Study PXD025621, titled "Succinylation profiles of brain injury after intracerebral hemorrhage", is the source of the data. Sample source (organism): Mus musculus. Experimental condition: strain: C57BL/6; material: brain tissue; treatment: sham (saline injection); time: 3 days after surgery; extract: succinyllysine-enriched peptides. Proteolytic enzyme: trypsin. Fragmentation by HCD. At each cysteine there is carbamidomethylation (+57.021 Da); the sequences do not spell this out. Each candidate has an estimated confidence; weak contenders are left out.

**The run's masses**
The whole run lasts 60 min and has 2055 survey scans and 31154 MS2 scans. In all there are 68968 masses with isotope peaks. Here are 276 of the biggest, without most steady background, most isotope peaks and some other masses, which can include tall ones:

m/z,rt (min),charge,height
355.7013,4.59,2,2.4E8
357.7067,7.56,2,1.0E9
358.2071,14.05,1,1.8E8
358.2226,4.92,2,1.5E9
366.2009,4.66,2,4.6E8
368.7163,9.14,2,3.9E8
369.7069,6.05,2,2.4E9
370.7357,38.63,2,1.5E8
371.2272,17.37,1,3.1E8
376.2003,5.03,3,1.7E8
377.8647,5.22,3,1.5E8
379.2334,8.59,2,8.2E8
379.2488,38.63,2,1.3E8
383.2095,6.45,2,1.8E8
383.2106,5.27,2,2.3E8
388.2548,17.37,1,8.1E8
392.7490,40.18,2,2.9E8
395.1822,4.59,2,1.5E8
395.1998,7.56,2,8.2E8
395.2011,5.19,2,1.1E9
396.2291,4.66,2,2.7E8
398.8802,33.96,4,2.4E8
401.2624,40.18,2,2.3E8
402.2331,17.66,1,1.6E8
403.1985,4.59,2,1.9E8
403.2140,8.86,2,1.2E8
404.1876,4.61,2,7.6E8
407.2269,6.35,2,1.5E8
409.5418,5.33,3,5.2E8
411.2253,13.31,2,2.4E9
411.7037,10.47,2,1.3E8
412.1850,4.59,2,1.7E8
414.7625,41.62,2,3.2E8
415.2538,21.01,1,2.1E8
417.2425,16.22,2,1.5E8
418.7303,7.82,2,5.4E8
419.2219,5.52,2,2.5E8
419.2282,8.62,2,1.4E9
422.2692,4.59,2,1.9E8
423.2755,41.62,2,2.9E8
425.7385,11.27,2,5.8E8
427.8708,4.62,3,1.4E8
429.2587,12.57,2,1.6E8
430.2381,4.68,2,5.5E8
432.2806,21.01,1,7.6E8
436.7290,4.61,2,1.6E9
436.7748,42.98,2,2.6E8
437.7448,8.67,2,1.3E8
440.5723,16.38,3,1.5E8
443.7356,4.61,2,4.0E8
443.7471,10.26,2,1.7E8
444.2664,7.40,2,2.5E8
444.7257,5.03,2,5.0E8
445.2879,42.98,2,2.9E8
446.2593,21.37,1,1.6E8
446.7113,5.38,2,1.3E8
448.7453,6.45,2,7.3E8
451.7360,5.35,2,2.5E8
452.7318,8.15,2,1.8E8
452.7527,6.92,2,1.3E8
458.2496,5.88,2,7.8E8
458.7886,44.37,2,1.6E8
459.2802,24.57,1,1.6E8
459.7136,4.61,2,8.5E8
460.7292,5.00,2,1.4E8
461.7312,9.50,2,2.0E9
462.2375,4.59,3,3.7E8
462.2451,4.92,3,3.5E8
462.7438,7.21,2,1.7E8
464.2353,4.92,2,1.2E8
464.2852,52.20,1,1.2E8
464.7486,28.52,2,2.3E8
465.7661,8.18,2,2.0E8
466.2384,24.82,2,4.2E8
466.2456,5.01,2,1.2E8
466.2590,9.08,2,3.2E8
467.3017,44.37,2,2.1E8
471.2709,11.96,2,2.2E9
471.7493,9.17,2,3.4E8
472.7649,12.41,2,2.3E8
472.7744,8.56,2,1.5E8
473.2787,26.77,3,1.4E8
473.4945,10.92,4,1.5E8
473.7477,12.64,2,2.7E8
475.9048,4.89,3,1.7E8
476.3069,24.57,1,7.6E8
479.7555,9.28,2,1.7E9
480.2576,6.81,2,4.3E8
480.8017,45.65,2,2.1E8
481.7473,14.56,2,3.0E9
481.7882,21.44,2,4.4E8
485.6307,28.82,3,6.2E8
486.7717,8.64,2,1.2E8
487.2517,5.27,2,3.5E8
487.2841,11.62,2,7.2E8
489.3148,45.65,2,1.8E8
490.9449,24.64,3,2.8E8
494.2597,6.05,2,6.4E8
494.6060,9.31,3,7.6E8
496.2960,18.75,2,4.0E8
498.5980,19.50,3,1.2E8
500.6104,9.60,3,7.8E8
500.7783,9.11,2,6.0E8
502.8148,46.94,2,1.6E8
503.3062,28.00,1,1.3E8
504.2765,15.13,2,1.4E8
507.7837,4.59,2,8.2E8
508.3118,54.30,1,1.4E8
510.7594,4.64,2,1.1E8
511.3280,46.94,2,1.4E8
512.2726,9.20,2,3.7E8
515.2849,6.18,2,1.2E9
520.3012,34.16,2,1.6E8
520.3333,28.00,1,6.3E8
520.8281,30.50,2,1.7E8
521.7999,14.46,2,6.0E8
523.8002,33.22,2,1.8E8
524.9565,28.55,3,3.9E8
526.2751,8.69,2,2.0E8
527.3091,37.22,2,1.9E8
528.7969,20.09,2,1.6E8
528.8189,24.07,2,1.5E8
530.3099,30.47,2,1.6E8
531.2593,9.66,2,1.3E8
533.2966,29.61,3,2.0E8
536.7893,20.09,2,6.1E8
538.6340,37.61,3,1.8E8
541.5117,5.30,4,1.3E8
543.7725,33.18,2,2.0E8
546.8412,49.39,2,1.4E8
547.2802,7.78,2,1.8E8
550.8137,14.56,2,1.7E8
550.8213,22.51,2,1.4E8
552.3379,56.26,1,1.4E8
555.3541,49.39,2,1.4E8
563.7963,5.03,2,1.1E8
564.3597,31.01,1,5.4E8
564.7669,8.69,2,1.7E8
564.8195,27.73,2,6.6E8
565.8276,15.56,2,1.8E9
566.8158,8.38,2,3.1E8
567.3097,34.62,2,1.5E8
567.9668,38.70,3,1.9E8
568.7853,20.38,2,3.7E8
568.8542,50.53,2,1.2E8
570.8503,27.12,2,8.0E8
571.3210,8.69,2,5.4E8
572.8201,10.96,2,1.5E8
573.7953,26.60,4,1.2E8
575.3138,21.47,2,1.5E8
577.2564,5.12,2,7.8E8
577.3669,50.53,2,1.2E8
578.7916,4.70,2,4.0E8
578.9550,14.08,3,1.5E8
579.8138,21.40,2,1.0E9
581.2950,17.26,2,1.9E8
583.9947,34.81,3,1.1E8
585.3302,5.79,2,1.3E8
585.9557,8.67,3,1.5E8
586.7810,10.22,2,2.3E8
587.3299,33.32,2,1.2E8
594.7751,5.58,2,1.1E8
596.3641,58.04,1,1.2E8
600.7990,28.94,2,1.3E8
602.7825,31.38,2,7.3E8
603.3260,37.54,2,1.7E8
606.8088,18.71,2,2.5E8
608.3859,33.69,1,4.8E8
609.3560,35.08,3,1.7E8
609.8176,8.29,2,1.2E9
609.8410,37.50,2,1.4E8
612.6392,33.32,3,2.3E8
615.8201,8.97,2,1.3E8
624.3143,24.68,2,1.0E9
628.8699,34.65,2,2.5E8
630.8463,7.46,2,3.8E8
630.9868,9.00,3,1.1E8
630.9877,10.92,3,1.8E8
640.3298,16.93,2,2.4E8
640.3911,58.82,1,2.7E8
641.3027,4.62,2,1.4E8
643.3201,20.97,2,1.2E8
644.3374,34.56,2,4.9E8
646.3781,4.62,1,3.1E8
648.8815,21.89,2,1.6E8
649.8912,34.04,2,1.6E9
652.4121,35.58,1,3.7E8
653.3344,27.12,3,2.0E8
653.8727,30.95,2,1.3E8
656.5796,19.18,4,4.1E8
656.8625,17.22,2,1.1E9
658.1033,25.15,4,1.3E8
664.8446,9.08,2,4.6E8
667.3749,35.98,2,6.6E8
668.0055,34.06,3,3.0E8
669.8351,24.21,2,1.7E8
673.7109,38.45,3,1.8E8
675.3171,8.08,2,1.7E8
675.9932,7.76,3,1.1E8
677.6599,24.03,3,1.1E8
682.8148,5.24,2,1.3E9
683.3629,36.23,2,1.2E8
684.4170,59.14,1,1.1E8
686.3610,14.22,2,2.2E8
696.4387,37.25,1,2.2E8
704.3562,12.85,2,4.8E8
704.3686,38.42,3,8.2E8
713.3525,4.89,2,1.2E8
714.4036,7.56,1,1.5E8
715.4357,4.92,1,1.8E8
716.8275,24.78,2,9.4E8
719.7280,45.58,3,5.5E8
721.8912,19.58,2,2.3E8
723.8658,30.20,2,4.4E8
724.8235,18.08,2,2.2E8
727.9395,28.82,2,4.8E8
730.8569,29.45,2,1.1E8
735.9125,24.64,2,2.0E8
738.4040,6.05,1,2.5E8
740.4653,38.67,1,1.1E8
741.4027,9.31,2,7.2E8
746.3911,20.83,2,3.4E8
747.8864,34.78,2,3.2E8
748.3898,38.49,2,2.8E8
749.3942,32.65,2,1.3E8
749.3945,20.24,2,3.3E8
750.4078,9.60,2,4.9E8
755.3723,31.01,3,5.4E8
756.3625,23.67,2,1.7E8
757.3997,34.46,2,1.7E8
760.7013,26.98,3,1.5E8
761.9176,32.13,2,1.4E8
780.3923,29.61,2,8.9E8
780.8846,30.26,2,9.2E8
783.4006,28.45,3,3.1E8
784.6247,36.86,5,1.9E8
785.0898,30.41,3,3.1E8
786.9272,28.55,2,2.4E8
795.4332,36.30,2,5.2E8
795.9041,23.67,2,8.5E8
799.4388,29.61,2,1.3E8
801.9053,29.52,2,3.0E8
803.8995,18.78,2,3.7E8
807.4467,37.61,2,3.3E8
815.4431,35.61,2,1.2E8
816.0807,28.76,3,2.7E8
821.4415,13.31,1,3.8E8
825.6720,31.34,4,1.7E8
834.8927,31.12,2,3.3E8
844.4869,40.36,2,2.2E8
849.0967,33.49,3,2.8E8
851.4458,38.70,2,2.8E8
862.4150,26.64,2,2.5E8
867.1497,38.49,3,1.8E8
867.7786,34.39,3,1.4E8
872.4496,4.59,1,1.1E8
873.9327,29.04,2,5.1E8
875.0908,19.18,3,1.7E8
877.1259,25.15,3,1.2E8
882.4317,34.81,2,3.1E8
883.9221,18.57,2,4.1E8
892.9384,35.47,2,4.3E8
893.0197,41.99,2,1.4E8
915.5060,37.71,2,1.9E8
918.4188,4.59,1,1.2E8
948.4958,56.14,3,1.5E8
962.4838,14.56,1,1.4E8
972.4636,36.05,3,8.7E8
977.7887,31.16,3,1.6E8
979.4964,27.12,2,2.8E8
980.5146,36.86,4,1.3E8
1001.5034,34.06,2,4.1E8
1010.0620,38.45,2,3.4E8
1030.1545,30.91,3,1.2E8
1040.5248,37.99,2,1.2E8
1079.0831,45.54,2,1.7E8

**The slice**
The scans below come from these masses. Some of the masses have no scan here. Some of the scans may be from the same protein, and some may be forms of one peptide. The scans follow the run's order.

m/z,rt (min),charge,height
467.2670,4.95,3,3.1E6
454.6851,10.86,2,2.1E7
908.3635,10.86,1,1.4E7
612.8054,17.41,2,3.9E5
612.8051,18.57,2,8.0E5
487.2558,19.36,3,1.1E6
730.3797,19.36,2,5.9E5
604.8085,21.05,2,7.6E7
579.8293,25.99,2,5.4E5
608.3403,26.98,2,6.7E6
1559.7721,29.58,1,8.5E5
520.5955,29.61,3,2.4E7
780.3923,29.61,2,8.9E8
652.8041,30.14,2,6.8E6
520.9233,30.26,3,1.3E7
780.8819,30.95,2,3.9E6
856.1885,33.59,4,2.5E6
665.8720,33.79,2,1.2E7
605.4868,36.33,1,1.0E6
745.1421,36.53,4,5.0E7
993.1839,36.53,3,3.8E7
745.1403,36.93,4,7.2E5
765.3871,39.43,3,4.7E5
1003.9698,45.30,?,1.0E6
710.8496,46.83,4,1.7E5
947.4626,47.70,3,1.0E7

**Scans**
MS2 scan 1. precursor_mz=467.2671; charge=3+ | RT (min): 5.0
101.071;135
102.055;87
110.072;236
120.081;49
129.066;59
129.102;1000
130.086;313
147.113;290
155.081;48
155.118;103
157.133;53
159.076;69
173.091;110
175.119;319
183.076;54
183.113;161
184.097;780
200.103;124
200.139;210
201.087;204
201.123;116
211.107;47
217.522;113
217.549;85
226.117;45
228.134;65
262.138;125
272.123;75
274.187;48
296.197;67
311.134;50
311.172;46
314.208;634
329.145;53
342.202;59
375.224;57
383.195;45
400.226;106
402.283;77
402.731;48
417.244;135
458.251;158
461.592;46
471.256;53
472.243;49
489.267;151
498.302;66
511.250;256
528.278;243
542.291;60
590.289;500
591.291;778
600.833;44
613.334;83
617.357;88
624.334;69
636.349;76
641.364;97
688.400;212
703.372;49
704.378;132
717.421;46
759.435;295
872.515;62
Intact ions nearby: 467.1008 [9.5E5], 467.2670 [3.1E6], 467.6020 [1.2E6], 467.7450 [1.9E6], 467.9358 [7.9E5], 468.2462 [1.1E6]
Hits:
1) KAEAQIAAKNLDK (99%)
From: Aspartate aminotransferase, mitochondrial (Got2, P05202)
Fragment assignments:
- 129.102: y1-18
- 130.086: y1-17
- 759.435: y7
- 147.113: y1
- 511.250: b5-17
- 528.278: b5
- 688.400: y6
- 200.139: b2
- 183.113: b2-17
- 489.267: y4
- 101.071: imm. Q
- 262.138: y2
- 641.364: b6
- 617.357: y5
- 102.055: imm. E
- 636.349: y12^2
- 272.123: internal AEA
- 624.334: b6-17
- 872.515: y8
- 375.224: y3
- 329.145: internal EAQ
- 471.256: y4-18
- 311.134: internal EAQ-18
- 472.243: y4-17
- 311.172: b3-18
- 461.592: precursor-17^3
- 383.195: b4-17
- 600.833: y11^2

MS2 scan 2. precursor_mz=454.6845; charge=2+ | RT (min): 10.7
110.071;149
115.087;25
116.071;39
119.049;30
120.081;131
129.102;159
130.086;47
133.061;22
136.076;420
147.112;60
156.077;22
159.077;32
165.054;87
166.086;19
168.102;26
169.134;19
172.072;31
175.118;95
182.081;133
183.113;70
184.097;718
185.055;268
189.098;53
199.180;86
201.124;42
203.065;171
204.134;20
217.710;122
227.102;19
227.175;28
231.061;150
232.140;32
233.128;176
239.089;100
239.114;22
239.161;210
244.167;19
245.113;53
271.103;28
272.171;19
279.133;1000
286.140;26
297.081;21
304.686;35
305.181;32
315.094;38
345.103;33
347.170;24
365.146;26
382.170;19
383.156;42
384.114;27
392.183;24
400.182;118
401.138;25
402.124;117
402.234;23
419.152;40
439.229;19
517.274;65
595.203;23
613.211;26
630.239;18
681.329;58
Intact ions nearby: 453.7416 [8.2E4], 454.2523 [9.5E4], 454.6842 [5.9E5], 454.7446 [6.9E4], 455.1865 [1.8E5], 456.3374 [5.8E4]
Hits:
1) DDNGK[+100.0160]PY (90%)
From: Aspartate aminotransferase, mitochondrial (Got2, P05202)
Fragment assignments:
- 279.133: y2
- 136.076: imm. Y
- 203.065: a2
- 231.061: b2
- 182.081: y1
- 400.182: internal NGK[+100.0160]
- 402.124: b4
- 345.103: b3
- 384.114: b4-18
- 613.211: b5-17
- 630.239: b5

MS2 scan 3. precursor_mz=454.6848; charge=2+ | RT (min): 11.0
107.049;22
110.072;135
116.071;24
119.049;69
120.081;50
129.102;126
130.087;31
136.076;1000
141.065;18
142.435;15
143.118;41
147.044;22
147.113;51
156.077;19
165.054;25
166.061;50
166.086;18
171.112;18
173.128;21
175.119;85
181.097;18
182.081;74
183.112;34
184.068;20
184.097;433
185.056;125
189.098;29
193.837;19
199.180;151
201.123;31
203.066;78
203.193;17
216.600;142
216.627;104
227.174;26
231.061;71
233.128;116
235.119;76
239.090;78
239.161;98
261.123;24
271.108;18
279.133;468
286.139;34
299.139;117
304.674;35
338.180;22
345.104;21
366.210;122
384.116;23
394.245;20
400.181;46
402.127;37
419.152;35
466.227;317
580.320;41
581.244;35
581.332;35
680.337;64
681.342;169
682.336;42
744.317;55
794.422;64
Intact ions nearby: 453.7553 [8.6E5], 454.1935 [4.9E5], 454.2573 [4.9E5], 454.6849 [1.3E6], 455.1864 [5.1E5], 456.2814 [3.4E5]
Same precursor as scan 2 and at about the same time. Shared peaks include scan 2's b2, b3, b4, y1 and y2.
Hits:
1) DDNGK[+100.0160]PY (90%)
From: Aspartate aminotransferase, mitochondrial (Got2, P05202)
Fragment assignments:
- 136.076: imm. Y
- 279.133: y2
- 203.066: a2
- 182.081: y1
- 231.061: b2
- 400.181: internal NGK[+100.0160]
- 402.127: b4
- 261.123: y2-18
- 384.116: b4-18
- 345.104: b3

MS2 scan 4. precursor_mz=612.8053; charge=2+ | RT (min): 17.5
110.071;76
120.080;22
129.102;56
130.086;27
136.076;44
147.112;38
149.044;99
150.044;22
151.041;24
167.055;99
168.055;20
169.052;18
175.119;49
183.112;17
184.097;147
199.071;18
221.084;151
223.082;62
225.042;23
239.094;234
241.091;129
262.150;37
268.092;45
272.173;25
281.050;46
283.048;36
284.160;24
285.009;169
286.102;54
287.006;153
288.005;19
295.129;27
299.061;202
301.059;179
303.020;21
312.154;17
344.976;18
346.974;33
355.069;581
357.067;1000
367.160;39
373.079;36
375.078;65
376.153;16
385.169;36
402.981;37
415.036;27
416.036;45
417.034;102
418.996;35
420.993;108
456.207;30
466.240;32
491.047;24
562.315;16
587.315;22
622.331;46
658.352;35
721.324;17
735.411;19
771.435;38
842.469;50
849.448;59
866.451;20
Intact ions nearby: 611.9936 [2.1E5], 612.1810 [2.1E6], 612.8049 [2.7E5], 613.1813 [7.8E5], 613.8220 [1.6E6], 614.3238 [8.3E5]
Hits:
1) K[+100.0160]M[+15.9949]NLGVGAYR (90%)
From: Aspartate aminotransferase, mitochondrial (Got2, P05202)
Fragment assignments:
- 849.448: y8
- 175.119: y1
- 622.331: y6
- 136.076: imm. Y
- 466.240: y4
- 735.411: y7
- 312.154: b2-64
- 376.153: b2

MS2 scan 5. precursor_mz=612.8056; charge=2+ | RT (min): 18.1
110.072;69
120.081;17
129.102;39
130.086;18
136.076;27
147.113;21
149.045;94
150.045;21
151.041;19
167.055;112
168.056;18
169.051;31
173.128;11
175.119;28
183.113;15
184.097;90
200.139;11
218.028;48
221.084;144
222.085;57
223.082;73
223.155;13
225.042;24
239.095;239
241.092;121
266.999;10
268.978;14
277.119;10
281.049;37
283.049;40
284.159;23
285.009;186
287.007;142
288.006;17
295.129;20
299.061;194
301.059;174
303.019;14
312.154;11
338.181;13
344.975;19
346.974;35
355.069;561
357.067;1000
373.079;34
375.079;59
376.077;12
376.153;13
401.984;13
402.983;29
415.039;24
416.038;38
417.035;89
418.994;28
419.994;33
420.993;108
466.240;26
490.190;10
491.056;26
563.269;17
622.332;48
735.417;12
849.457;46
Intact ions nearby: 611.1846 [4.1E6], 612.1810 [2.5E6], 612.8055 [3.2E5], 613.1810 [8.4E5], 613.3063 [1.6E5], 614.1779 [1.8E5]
Same precursor as scan 4. The peaks in common include scan 4's b2, y1, y4, y6, y7 and y8.
Hits:
1) K[+100.0160]M[+15.9949]NLGVGAYR (90%)
From: Aspartate aminotransferase, mitochondrial (Got2, P05202)
Fragment assignments:
- 622.332: y6
- 849.457: y8
- 175.119: y1
- 136.076: imm. Y
- 466.240: y4
- 338.181: y2
- 376.153: b2
- 735.417: y7
- 312.154: b2-64

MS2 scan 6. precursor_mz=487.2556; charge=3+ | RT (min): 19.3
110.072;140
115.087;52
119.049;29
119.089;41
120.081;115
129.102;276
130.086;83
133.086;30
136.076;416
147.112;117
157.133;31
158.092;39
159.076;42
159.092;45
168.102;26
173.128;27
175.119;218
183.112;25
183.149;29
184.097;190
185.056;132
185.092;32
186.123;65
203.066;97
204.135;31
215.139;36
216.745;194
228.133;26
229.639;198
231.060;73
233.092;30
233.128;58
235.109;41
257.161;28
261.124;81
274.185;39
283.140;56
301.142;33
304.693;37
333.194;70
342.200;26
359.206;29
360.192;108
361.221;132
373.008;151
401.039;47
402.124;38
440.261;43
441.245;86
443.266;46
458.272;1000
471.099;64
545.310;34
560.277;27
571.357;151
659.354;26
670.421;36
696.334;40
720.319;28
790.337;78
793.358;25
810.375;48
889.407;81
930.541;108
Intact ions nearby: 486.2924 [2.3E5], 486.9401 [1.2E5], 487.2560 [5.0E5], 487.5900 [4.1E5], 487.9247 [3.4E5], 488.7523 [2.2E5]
Hits:
1) DDNGKPYVLPSVR (99%)
From: Aspartate aminotransferase, mitochondrial (Got2, P05202)
Fragment assignments:
- 458.272: y4
- 136.076: imm. Y
- 175.119: y1
- 229.639: y4^2
- 571.357: y5
- 361.221: y3
- 360.192: internal PYV
- 930.541: y8
- 203.066: a2
- 441.245: y4-17
- 261.124: internal PY
- 889.407: b8
- 790.337: b7
- 231.060: b2
- 186.123: internal GK
- 233.128: internal PY-28
- 440.261: y4-18
- 158.092: y1-17
- 274.185: y2
- 402.124: b4
- 670.421: y6
- 185.092: internal PS
- 257.161: y2-17

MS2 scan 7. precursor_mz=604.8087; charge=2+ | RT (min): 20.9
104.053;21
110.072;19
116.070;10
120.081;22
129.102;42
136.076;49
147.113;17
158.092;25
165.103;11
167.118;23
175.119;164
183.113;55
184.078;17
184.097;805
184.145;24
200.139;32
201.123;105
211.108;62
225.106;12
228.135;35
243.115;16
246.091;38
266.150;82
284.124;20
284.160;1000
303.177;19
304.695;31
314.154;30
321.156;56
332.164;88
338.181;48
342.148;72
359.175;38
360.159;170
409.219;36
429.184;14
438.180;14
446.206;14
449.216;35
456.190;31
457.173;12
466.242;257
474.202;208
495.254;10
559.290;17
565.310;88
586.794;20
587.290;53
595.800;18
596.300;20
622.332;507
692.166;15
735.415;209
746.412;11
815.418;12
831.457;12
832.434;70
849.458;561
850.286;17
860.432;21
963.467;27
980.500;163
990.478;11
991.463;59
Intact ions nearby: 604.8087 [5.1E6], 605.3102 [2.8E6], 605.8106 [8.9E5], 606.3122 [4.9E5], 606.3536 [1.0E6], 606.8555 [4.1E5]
Compared with scan 4, this peptide measures about 15.99 Da lighter. Recurring here: that scan's y1, y4, y6, y7 and y8. Shifted by that mass: that scan's b2 to 360.159.
Hits:
1) K[+100.0160]MNLGVGAYR (99%)
From: Aspartate aminotransferase, mitochondrial (Got2, P05202)
Fragment assignments:
- 849.458: y8
- 622.332: y6
- 466.242: y4
- 735.415: y7
- 474.202: b3
- 360.159: b2
- 175.119: y1
- 980.500: y9
- 201.123: a1
- 565.310: y5
- 332.164: a2
- 342.148: b2-18
- 832.434: y8-17
- 321.156: y2-17
- 587.290: b4
- 136.076: imm. Y
- 338.181: y2
- 246.091: internal MN
- 359.175: internal MNL
- 409.219: y3
- 228.135: internal NL
- 449.216: y4-17
- 200.139: internal NL-28
- 456.190: b3-18
- 963.467: y9-17
- 158.092: y1-17
- 104.053: imm. M
- 596.300: precursor-17^2
- 595.800: precursor-18^2
- 559.290: a4
- 446.206: a3
- 457.173: b3-17

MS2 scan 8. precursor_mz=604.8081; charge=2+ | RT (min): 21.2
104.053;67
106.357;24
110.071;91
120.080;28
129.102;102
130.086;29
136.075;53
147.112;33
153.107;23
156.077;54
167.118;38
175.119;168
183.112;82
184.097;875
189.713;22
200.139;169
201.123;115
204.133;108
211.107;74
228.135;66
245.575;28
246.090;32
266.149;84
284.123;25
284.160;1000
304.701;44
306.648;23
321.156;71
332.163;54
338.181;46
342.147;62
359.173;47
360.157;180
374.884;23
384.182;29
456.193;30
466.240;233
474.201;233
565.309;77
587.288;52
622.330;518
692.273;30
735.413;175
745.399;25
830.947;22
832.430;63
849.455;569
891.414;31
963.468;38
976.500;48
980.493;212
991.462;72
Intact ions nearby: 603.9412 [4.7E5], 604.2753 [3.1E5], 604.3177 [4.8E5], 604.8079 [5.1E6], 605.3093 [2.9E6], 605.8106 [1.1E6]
Same precursor as scan 7 and at about the same time. The peaks in common include that scan's y1, y2, y4, y5, y6, y7, y8 and y9.
Hits:
1) K[+100.0160]MNLGVGAYR (99%)
From: Aspartate aminotransferase, mitochondrial (Got2, P05202)
Fragment assignments:
- 849.455: y8
- 622.330: y6
- 474.201: b3
- 466.240: y4
- 980.493: y9
- 360.157: b2
- 735.413: y7
- 200.139: internal NL-28
- 175.119: y1
- 201.123: a1
- 565.309: y5
- 321.156: y2-17
- 104.053: imm. M
- 228.135: internal NL
- 832.430: y8-17
- 342.147: b2-18
- 332.163: a2
- 136.075: imm. Y
- 587.288: b4
- 359.173: internal MNL
- 338.181: y2
- 963.468: y9-17
- 246.090: internal MN
- 456.193: b3-18

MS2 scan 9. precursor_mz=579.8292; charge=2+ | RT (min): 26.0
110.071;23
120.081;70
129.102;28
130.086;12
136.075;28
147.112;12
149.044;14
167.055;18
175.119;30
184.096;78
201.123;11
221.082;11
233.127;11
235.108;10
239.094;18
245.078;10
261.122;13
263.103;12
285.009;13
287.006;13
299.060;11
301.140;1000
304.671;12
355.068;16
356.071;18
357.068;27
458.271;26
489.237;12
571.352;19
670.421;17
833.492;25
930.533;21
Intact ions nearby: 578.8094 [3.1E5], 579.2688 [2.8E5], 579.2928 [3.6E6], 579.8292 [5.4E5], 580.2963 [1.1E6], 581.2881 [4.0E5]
Hits:
1) K[+100.0160]PYVLPSVR (40%)
From: Aspartate aminotransferase, mitochondrial (Got2, P05202), if the peptide is right
Fragment assignments:
- 175.119: y1
- 136.075: imm. Y
- 458.271: y4
- 833.492: y7
- 930.533: y8
- 571.352: y5
- 670.421: y6
- 489.237: b3
- 201.123: a1

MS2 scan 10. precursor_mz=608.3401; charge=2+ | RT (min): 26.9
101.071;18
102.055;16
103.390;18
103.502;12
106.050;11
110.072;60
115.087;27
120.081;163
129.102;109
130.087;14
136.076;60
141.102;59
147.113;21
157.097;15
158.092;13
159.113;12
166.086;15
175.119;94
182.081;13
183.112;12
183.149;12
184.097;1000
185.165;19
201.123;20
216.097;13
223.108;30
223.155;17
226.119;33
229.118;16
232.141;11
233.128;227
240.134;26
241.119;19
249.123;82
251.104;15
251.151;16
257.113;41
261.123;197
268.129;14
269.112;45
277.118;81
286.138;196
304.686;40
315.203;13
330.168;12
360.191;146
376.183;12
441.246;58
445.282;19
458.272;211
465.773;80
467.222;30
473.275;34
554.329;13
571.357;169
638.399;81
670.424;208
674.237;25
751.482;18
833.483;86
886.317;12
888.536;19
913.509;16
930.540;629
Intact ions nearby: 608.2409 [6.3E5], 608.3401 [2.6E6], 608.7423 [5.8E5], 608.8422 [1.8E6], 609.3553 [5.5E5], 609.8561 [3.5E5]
Compared with scan 6, this peptide measures about 244.08 Da lighter. Recurring here: that scan's y1, y4, y5, y6 and y8.
Hits:
1) GK[+100.0160]PYVLPSVR (90%)
From: Aspartate aminotransferase, mitochondrial (Got2, P05202)
Fragment assignments:
- 930.540: y8
- 458.272: y4
- 670.424: y6
- 286.138: b2
- 571.357: y5
- 360.191: internal PYV
- 175.119: y1
- 833.483: y7
- 465.773: y8^2
- 136.076: imm. Y
- 441.246: y4-17
- 269.112: b2-17
- 473.275: internal PYVL
- 913.509: y8-17
- 268.129: b2-18
- 158.092: y1-17
- 554.329: y5-17

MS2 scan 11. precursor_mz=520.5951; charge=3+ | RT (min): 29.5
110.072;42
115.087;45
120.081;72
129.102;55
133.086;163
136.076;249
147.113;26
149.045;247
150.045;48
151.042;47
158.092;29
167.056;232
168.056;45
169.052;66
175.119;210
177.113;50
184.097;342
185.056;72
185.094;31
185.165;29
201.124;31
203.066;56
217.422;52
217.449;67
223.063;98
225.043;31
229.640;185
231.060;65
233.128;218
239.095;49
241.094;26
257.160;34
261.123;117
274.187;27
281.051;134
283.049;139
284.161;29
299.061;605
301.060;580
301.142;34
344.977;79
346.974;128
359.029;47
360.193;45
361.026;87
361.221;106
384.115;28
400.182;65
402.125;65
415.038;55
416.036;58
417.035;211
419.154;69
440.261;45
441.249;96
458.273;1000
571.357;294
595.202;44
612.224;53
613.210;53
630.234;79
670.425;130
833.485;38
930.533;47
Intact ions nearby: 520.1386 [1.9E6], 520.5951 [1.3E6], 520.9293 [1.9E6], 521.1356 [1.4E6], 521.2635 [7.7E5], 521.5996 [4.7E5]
Compared with scan 6, this peptide measures about 100.02 Da heavier. Shared peaks include scan 6's y1, y2, y3, y4, y4^2, y5, y6 and y8.
Hits:
1) DDNGK[+100.0160]PYVLPSVR (99%)
From: Aspartate aminotransferase, mitochondrial (Got2, P05202)
Fragment assignments:
- 458.273: y4
- 571.357: y5
- 136.076: imm. Y
- 175.119: y1
- 229.640: y4^2
- 670.425: y6
- 361.221: y3
- 441.249: y4-17
- 630.234: b5
- 402.125: b4
- 231.060: b2
- 400.182: internal NGK[+100.0160]
- 203.066: a2
- 613.210: b5-17
- 612.224: b5-18
- 930.533: y8
- 440.261: y4-18
- 360.193: internal PYV
- 833.485: y7
- 257.160: y2-17
- 158.092: y1-17
- 284.161: internal PSV
- 384.115: b4-18
- 274.187: y2

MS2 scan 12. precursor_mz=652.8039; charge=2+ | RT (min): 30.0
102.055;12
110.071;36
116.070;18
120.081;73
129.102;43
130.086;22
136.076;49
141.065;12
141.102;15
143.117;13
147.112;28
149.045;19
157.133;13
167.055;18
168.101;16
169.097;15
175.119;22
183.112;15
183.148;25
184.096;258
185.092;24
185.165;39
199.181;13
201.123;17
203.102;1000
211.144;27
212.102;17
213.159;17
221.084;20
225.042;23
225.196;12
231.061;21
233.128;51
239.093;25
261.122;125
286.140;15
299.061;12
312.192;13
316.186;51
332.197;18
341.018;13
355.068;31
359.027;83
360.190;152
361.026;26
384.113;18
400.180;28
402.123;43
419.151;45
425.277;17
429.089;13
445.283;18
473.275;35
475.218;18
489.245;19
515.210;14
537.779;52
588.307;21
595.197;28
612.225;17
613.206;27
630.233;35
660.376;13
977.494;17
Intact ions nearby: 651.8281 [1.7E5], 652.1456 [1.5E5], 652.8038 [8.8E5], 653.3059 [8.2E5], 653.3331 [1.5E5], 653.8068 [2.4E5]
Compared with scan 11, this peptide measures about 255.17 Da lighter. Shared peaks include scan 11's b2, b4 and b5. Moved by the same mass: that scan's y4 to 203.102 (y2 here), y5 to 316.186 (y3 here).
Hits:
1) DDNGK[+100.0160]PYVLPS (90%)
From: Aspartate aminotransferase, mitochondrial (Got2, P05202)
Fragment assignments:
- 203.102: y2
- 360.190: internal PYV
- 261.122: internal PY
- 537.779: y9^2
- 316.186: y3
- 233.128: internal PY-28
- 136.076: imm. Y
- 402.123: b4
- 185.165: internal VL-28
- 630.233: b5
- 473.275: internal PYVL
- 400.180: internal NGK[+100.0160]
- 613.206: b5-17
- 211.144: internal LP
- 183.148: internal LP-28
- 185.092: y2-18
- 231.061: b2
- 384.113: b4-18
- 213.159: internal VL
- 612.225: b5-18
- 286.140: internal GK[+100.0160]
- 515.210: internal DNGK[+100.0160]

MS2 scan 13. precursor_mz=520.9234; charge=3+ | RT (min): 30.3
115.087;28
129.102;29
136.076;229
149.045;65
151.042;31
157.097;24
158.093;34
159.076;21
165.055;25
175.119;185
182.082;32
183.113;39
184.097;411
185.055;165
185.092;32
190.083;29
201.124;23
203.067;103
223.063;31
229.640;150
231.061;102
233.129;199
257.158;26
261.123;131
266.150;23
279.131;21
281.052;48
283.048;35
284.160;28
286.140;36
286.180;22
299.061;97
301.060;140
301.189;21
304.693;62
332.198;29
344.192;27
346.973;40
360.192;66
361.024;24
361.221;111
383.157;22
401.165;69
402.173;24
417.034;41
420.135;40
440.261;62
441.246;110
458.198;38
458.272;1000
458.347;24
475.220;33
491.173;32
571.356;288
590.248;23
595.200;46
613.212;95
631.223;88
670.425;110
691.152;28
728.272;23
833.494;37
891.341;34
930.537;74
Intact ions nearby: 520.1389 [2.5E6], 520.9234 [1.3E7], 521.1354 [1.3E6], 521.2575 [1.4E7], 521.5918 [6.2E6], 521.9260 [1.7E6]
Relative to scan 11, this peptide measures about 0.98 Da heavier. Shared peaks include scan 11's y1, y3, y4, y4^2, y5, y6, y7 and y8. Moved by the same mass: scan 11's b5 to 631.223.
Hits:
1) DDN[+0.9840]GK[+100.0160]PYVLPSVR (90%)
From: Aspartate aminotransferase, mitochondrial (Got2, P05202)
Fragment assignments:
- 458.272: y4
- 571.356: y5
- 136.076: imm. Y
- 233.129: internal PY-28
- 175.119: y1
- 229.640: y4^2
- 261.123: internal PY
- 361.221: y3
- 441.246: y4-17
- 670.425: y6
- 203.067: a2
- 231.061: b2
- 613.212: b5-18
- 631.223: b5
- 930.537: y8
- 401.165: internal N[+0.9840]GK[+100.0160]
- 360.192: internal PYV
- 440.261: y4-18
- 833.494: y7
- 286.140: internal GK[+100.0160]
- 158.093: y1-17
- 891.341: b7
- 185.092: internal PS
- 284.160: internal PSV
- 344.192: y3-17
- 257.158: y2-17
- 157.097: internal PS-28
- 266.150: internal PSV-18
- 728.272: b6
- 286.180: y5^2

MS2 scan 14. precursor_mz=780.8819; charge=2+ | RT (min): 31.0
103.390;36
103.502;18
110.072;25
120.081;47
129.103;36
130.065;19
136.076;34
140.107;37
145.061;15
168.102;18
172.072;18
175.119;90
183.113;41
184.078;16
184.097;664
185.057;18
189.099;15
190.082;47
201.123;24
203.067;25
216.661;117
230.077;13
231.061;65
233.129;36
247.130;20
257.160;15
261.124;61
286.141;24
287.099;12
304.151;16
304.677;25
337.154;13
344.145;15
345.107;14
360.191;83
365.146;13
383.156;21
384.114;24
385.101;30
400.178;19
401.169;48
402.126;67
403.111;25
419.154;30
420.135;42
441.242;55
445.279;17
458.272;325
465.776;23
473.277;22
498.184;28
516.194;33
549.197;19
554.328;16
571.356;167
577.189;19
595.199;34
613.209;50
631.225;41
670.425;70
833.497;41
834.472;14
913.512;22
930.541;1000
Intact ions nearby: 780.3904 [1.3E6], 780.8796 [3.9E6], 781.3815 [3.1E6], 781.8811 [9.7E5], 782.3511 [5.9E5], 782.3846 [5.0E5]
The same neutral mass as scan 13, in a different charge state. The peaks in common include scan 13's b2, b5, y1, y4, y5, y6, y7 and y8.
Hits:
1) DDN[+0.9840]GK[+100.0160]PYVLPSVR (90%)
From: Aspartate aminotransferase, mitochondrial (Got2, P05202)
Fragment assignments:
- 930.541: y8
- 458.272: y4
- 571.356: y5
- 175.119: y1
- 360.191: internal PYV
- 670.425: y6
- 231.061: b2
- 261.124: internal PY
- 441.242: y4-17
- 613.209: b5-18
- 401.169: internal N[+0.9840]GK[+100.0160]
- 833.497: y7
- 631.225: b5
- 233.129: internal PY-28
- 136.076: imm. Y
- 516.194: internal DN[+0.9840]GK[+100.0160]
- 385.101: b4-18
- 403.111: b4
- 203.067: a2
- 286.141: internal GK[+100.0160]
- 465.776: y8^2
- 913.512: y8-17
- 473.277: internal PYVL
- 554.328: y5-17
- 257.160: y2-17

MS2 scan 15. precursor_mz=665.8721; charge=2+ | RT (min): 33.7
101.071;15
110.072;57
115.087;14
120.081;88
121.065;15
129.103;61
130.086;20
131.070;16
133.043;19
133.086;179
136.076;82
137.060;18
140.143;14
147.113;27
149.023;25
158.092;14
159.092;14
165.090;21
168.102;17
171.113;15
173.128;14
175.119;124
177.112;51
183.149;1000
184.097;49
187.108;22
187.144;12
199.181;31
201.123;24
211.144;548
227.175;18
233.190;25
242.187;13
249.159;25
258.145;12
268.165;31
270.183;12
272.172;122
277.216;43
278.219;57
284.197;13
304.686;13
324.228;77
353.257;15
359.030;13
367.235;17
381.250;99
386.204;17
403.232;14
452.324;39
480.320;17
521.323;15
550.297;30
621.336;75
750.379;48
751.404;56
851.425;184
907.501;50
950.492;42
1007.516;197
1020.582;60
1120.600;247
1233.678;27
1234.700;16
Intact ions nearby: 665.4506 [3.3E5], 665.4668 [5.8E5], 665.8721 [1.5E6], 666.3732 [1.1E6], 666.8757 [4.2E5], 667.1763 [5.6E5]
Hits:
1) PILGVTEAFK[+100.0160]R (90%)
From: Aspartate aminotransferase, mitochondrial (Got2, P05202)
Fragment assignments:
- 183.149: a2
- 211.144: b2
- 1120.600: y9
- 1007.516: y8
- 851.425: y6
- 175.119: y1
- 381.250: b4
- 120.081: imm. F
- 324.228: b3
- 621.336: y4
- 750.379: y5
- 950.492: y7
- 452.324: a5
- 199.181: internal IL-28
- 550.297: y3
- 1233.678: y10
- 201.123: internal VT
- 227.175: internal IL
- 386.204: y2-17
- 480.320: b5
- 171.113: internal LG
- 353.257: a4
- 158.092: y1-17
- 403.232: y2
- 173.128: internal VT-28
- 284.197: internal ILG
- 270.183: internal LGV
- 258.145: internal GVT

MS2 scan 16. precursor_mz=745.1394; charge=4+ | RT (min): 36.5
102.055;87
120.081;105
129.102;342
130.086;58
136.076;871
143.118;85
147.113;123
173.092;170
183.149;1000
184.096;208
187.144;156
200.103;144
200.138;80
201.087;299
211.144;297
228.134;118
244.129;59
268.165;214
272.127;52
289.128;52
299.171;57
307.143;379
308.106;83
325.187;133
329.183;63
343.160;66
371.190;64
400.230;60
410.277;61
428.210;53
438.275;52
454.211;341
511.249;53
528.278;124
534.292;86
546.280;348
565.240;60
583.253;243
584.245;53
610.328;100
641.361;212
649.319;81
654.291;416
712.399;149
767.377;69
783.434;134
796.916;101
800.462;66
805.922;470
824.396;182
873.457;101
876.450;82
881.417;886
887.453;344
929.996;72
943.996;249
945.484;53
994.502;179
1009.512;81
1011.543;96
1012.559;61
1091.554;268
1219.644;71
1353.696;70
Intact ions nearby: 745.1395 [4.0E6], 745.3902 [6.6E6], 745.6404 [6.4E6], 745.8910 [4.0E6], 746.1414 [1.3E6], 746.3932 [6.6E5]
Against scan 1, this peptide measures about 1577.75 Da heavier. Shared peaks include scan 1's b2, b5, b6 and y1.
Hits:
1) KAEAQIAAK[+100.0160]NLDKEYLPIGGLAEFCK (95%)
2) KAEAQIAAKNLDK[+100.0160]EYLPIGGLAEFCK (5%)
From: Aspartate aminotransferase, mitochondrial (Got2, P05202)
Fragment assignments for the first candidate:
- 183.149: internal LP-28
- 881.417: y8
- 136.076: imm. Y
- 805.922: b14^2
- 654.291: y5
- 307.143: y2
- 546.280: y10^2
- 887.453: b15^2
- 129.102: y1-18
- 454.211: y3
- 201.087: internal AE
- 211.144: internal LP
- 1091.554: y10
- 943.996: b16^2
- 583.253: y4
- 268.165: internal PIG
- 641.361: b6
- 824.396: y7
- 994.502: y9
- 173.092: internal AE-28
- 712.399: b7
- 200.103: internal AQ
- 783.434: b8
- 325.187: internal PIGG
- 528.278: b5
- 147.113: y1
- 228.134: internal NL
- 120.081: imm. F
- 796.916: b14-18^2
- 1011.543: b9
- 102.055: imm. E
- 534.292: internal KEYL
- 308.106: internal FC
- 200.138: b2
- 1353.696: b12
- 767.377: y6
- 343.160: internal K[+100.0160]N
- 371.190: internal AAK[+100.0160]
- 329.183: b3
- 565.240: y4-18
- 244.129: internal DK
- 130.086: y1-17
- 299.171: internal GGLA
- 511.249: b5-17

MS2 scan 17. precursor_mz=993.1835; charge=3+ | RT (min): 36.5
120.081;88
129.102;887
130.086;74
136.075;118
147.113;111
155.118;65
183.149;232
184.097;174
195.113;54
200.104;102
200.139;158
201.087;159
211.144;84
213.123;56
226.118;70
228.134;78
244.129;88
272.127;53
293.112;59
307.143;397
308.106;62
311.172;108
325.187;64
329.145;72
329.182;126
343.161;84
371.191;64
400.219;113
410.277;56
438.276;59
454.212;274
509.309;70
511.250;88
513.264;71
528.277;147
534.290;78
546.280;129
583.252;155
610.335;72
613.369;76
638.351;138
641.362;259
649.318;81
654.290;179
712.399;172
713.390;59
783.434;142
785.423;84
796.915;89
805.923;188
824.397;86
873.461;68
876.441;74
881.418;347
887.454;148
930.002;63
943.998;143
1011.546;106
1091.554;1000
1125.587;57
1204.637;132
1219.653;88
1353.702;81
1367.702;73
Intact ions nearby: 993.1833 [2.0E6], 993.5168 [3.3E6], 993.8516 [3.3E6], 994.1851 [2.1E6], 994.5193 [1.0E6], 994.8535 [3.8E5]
The same neutral mass as scan 16, at another charge and at about the same time. Shared peaks include that scan's y2, y3, y4, y5, y7, y8, y10 and y10^2.
Hits:
1) KAEAQIAAK[+100.0160]NLDKEYLPIGGLAEFCK (99%)
From: Aspartate aminotransferase, mitochondrial (Got2, P05202)
Fragment assignments:
- 1091.554: y10
- 129.102: y1-18
- 307.143: y2
- 881.418: y8
- 454.212: y3
- 641.362: b6
- 183.149: internal LP-28
- 805.923: b14^2
- 654.290: y5
- 712.399: b7
- 201.087: internal AE
- 200.139: b2
- 583.252: y4
- 887.454: b15^2
- 528.277: b5
- 943.998: b16^2
- 783.434: b8
- 1204.637: y11
- 546.280: y10^2
- 329.182: b3
- 136.075: imm. Y
- 400.219: b4
- 147.113: y1
- 311.172: b3-18
- 1011.546: b9
- 200.104: internal AQ
- 796.915: b14-18^2
- 120.081: imm. F
- 511.250: b5-17
- 244.129: internal DK
- 824.397: y7
- 211.144: internal LP
- 343.161: internal K[+100.0160]N
- 1353.702: b12
- 228.134: internal NL
- 534.290: internal KEYL
- 613.369: a6
- 130.086: y1-17
- 1367.702: y12
- 329.145: internal EAQ
- 509.309: internal PIGGLA
- 325.187: internal PIGG
- 371.191: internal AAK[+100.0160]
- 308.106: internal FC
- 293.112: internal EY
- 1125.587: b10
- 272.127: internal AEA

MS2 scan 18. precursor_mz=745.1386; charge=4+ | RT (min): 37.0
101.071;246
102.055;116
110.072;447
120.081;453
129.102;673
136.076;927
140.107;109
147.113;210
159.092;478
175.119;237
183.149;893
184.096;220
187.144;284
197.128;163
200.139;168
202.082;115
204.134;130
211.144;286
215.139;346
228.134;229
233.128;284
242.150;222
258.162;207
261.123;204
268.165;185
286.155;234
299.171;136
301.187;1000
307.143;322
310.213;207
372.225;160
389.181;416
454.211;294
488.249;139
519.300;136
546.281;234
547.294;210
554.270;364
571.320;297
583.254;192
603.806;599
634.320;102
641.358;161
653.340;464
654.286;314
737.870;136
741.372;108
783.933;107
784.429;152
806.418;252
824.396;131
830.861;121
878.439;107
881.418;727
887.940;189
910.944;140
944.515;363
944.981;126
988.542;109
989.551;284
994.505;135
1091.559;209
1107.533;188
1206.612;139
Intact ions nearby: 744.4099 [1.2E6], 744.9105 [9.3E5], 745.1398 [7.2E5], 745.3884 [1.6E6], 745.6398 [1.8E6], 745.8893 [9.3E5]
Hits:
1) KAEAQIAAKNLDK[+100.0160]EYLPIGGLAEFCK (35%)
2) KAEAQIAAK[+100.0160]NLDKEYLPIGGLAEFCK (30%)
3) K[+100.0160]AEAQIAAKNLDKEYLPIGGLAEFCK (25%)
From: Aspartate aminotransferase, mitochondrial (Got2, P05202)
Fragment assignments for the first candidate:
- 301.187: a3
- 136.076: imm. Y
- 881.418: y8
- 129.102: y1-18
- 120.081: imm. F
- 307.143: y2
- 654.286: y5
- 454.211: y3
- 101.071: imm. Q
- 546.281: y10^2
- 228.134: internal IGG
- 242.150: internal GLA
- 147.113: y1
- 1091.559: y10
- 583.254: y4
- 268.165: internal PIG
- 200.139: b2
- 641.358: b6
- 299.171: internal GGLA
- 994.505: y9
- 824.396: y7
- 102.055: imm. E

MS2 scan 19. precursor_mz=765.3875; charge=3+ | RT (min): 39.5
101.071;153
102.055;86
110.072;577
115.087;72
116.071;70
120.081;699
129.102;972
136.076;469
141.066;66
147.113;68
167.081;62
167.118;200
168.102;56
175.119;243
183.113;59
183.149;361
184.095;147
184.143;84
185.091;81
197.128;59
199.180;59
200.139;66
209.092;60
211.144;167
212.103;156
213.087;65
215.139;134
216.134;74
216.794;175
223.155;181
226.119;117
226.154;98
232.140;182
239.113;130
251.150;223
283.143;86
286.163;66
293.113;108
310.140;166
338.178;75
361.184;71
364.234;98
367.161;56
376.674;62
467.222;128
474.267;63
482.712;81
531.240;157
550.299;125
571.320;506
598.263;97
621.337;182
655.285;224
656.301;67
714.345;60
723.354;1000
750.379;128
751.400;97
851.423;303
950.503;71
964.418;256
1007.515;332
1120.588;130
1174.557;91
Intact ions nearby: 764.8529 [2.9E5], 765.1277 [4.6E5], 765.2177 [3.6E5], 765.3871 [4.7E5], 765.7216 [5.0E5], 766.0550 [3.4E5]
Against scan 15, this peptide measures about 963.41 Da heavier. Recurring here: scan 15's y1, y3, y4, y5, y6, y7, y8 and y9. Moved by the same mass: scan 15's b2 to 1174.557 (b11 here).
Hits:
1) THVEMGPPDPILGVTEAFK[+100.0160]R (90%)
From: Aspartate aminotransferase, mitochondrial (Got2, P05202)
Fragment assignments:
- 120.081: imm. F
- 110.072: imm. H
- 1007.515: y8
- 851.423: y6
- 964.418: b9
- 175.119: y1
- 655.285: b6
- 621.337: y4
- 310.140: internal PPD
- 531.240: b10^2
- 1120.588: y9
- 239.113: b2
- 750.379: y5
- 467.222: b4
- 550.299: y3
- 598.263: b5
- 1174.557: b11
- 102.055: imm. E
- 482.712: b9^2
- 338.178: b3
- 950.503: y7
- 376.674: b7^2
- 367.161: internal GPPD

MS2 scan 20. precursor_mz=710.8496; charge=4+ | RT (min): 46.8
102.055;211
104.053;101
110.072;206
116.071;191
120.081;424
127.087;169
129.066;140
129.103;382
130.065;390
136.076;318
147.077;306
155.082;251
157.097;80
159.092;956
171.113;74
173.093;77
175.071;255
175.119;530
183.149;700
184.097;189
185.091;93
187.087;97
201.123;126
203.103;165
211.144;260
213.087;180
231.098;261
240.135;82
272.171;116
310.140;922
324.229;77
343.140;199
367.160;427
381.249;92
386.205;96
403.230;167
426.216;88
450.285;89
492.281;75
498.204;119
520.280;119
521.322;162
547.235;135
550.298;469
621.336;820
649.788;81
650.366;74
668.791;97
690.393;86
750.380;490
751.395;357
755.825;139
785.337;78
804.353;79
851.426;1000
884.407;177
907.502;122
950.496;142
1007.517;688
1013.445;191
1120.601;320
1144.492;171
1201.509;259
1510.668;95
Against scan 19, the neutral mass is about 546.23 Da heavier. Recurring here: that scan's y1, y3, y4, y5, y6, y7, y8 and y9. Moved by the same mass: that scan's b2 to 785.337 (b6 here), b3 to 884.407 (b7 here), b4 to 1013.445 (b8 here), b5 to 1144.492 (b9 here), b6 to 1201.509 (b10 here).
Hits:
1) SSWWTHVEMGPPDPILGVTEAFK[+100.0160]R (90%)
From: Aspartate aminotransferase, mitochondrial (Got2, P05202)
Fragment assignments:
- 851.426: y6
- 159.092: imm. W
- 310.140: internal PPD
- 621.336: y4
- 183.149: internal PI-28
- 1007.517: y8
- 175.119: y1
- 750.380: y5
- 550.298: y3
- 367.160: internal GPPD
- 120.081: imm. F
- 129.103: internal GV-28
- 1120.601: y9
- 147.077: a2
- 231.098: internal TE
- 211.144: internal PI
- 1201.509: b10
- 175.071: b2
- 155.082: internal GP
- 102.055: imm. E
- 110.072: imm. H
- 343.140: b3-18
- 1013.445: b8
- 213.087: internal PD
- 884.407: b7
- 1144.492: b9
- 127.087: internal GP-28
- 403.230: y2
- 203.103: internal TE-28
- 950.496: y7
- 755.825: b13^2
- 547.235: b4
- 201.123: internal VT
- 520.280: internal PPDPI
- 104.053: imm. M
- 386.205: y2-17
- 185.091: internal PD-28
- 381.249: internal PILG
- 426.216: y6^2
- 649.788: b11^2
- 157.097: internal GV
- 804.353: b14^2
- 785.337: b6
- 324.229: internal PIL
- 171.113: internal LG

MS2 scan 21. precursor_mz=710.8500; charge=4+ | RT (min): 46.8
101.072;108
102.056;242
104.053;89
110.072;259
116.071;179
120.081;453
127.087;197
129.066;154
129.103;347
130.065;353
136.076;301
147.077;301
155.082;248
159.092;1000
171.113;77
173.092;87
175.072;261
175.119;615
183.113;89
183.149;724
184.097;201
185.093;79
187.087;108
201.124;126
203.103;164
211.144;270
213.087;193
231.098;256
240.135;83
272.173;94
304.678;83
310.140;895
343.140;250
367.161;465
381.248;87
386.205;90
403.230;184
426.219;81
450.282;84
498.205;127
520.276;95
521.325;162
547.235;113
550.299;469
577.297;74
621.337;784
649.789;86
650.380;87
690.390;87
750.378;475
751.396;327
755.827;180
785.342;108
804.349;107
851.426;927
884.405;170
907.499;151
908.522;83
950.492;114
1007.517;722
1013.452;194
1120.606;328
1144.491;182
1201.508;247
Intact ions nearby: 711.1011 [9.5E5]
Same precursor as scan 20 and at about the same time. Recurring here: scan 20's y3, y4, y5, y6, y6^2, y7, y8 and y9.
Hits:
1) SSWWTHVEMGPPDPILGVTEAFK[+100.0160]R (90%)
From: Aspartate aminotransferase, mitochondrial (Got2, P05202)
Fragment assignments:
- 159.092: imm. W
- 851.426: y6
- 310.140: internal PPD
- 621.337: y4
- 183.149: internal PI-28
- 1007.517: y8
- 175.119: y1
- 750.378: y5
- 550.299: y3
- 367.161: internal GPPD
- 120.081: imm. F
- 1120.606: y9
- 147.077: a2
- 211.144: internal PI
- 175.072: b2
- 110.072: imm. H
- 231.098: internal TE
- 343.140: b3-18
- 155.082: internal GP
- 1201.508: b10
- 102.056: imm. E
- 127.087: internal GP-28
- 1013.452: b8
- 213.087: internal PD
- 403.230: y2
- 1144.491: b9
- 755.827: b13^2
- 884.405: b7
- 203.103: internal TE-28
- 201.124: internal VT
- 950.492: y7
- 547.235: b4
- 785.342: b6
- 804.349: b14^2
- 520.276: internal PPDPI
- 386.205: y2-17
- 104.053: imm. M
- 183.113: internal VT-18
- 381.248: internal PILG
- 649.789: b11^2
- 426.219: y6^2
- 185.093: internal PD-28
- 171.113: internal LG

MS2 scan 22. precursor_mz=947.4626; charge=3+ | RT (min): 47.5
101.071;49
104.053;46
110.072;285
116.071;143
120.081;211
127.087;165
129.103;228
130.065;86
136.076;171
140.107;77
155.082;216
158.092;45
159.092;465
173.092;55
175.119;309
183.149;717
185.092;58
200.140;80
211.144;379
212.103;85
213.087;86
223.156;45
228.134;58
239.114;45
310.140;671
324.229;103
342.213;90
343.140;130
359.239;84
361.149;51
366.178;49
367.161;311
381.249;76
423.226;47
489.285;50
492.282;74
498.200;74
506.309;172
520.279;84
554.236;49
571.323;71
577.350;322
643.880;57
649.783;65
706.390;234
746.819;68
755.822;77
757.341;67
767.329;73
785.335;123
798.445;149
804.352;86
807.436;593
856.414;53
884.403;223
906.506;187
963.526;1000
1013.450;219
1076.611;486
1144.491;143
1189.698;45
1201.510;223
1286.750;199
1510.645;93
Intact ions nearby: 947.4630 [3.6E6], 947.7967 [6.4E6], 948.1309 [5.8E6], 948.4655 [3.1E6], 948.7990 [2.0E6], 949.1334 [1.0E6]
Hits:
1) SSWWTHVEMGPPDPILGVTEAFK[+100.0160]R (40%)
From: Aspartate aminotransferase, mitochondrial (Got2, P05202), if the peptide is right
Fragment assignments:
- 310.140: internal PPD
- 159.092: imm. W
- 367.161: internal GPPD
- 175.119: y1
- 110.072: imm. H
- 884.403: b7
- 1201.510: b10
- 1013.450: b8
- 120.081: imm. F
- 1144.491: b9
- 343.140: b3-18
- 785.335: b6
- 324.229: internal PIL
- 1510.645: b13
- 804.352: b14^2
- 520.279: internal PPDPI
- 755.822: b13^2
- 381.249: internal PILG
- 767.329: b6-18
- 746.819: b13-18^2
- 757.341: a6
- 649.783: b11^2
- 856.414: a7
- 361.149: b3
- 366.178: internal HVE
- 423.226: internal PDPI
- 104.053: imm. M
- 158.092: y1-17

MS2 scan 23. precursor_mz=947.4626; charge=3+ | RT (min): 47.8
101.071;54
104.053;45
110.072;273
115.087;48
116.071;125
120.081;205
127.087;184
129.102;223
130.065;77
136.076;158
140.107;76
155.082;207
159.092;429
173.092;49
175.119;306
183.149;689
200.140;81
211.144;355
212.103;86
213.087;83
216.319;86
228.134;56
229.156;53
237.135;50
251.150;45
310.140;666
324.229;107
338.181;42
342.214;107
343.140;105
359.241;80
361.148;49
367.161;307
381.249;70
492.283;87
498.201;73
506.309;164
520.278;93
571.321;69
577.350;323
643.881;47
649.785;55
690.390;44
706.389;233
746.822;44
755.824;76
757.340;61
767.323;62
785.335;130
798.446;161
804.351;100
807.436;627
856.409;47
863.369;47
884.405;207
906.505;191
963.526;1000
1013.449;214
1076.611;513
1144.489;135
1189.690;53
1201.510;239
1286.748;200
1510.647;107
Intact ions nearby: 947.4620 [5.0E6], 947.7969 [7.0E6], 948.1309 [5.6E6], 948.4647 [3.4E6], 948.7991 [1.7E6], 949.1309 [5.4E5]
Hits:
1) SSWWTHVEMGPPDPILGVTEAFK[+100.0160]R (40%)
From: Aspartate aminotransferase, mitochondrial (Got2, P05202), if the peptide is right
Fragment assignments:
- 310.140: internal PPD
- 159.092: imm. W
- 367.161: internal GPPD
- 175.119: y1
- 110.072: imm. H
- 1201.510: b10
- 1013.449: b8
- 884.405: b7
- 120.081: imm. F
- 1144.489: b9
- 785.335: b6
- 324.229: internal PIL
- 1510.647: b13
- 343.140: b3-18
- 804.351: b14^2
- 520.278: internal PPDPI
- 755.824: b13^2
- 381.249: internal PILG
- 767.323: b6-18
- 757.340: a6
- 649.785: b11^2
- 361.148: b3
- 856.409: a7
- 104.053: imm. M
- 746.822: b13-18^2
- 338.181: internal THV

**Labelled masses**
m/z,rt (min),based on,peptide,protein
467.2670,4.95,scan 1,KAEAQIAAKNLDK,Got2
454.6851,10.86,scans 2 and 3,DDNGK[+100.0160]PY,Got2
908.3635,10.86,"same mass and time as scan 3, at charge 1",DDNGK[+100.0160]PY,Got2
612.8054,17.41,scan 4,K[+100.0160]M[+15.9949]NLGVGAYR,Got2
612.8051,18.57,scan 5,K[+100.0160]M[+15.9949]NLGVGAYR,Got2
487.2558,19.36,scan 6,DDNGKPYVLPSVR,Got2
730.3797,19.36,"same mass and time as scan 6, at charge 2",DDNGKPYVLPSVR,Got2
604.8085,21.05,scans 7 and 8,K[+100.0160]MNLGVGAYR,Got2
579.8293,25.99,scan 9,K[+100.0160]PYVLPSVR (only a guess),"Got2, if the peptide is right"
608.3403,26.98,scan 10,GK[+100.0160]PYVLPSVR,Got2
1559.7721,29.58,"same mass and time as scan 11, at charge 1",DDNGK[+100.0160]PYVLPSVR,Got2
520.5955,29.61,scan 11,DDNGK[+100.0160]PYVLPSVR,Got2
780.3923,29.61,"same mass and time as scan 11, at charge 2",DDNGK[+100.0160]PYVLPSVR,Got2
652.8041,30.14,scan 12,DDNGK[+100.0160]PYVLPS,Got2
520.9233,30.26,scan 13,DDN[+0.9840]GK[+100.0160]PYVLPSVR,Got2
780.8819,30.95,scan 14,DDN[+0.9840]GK[+100.0160]PYVLPSVR,Got2
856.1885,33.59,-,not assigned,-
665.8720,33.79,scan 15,PILGVTEAFK[+100.0160]R,Got2
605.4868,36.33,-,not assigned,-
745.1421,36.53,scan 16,KAEAQIAAK[+100.0160]NLDKEYLPIGGLAEFCK (site uncertain),Got2
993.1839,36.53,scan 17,KAEAQIAAK[+100.0160]NLDKEYLPIGGLAEFCK,Got2
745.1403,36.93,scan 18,KAEAQIAAKNLDK[+100.0160]EYLPIGGLAEFCK (site uncertain),Got2
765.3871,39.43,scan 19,THVEMGPPDPILGVTEAFK[+100.0160]R,Got2
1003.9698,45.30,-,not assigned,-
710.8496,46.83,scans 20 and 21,SSWWTHVEMGPPDPILGVTEAFK[+100.0160]R,Got2
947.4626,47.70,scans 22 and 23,SSWWTHVEMGPPDPILGVTEAFK[+100.0160]R (only a guess),"Got2, if the peptide is right"

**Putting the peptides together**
- Scans 1, 2, 3, 4, 5, 6, 7, 8, 10, 11, 12, 13, 14, 15, 16, 17, 18, 19, 20 and 21: 10 peptides of Aspartate aminotransferase, mitochondrial (Got2, P05202). These scans cover residues 30-53 and 59-107 of its 430 residues. Scans 9, 22 and 23 may belong here too.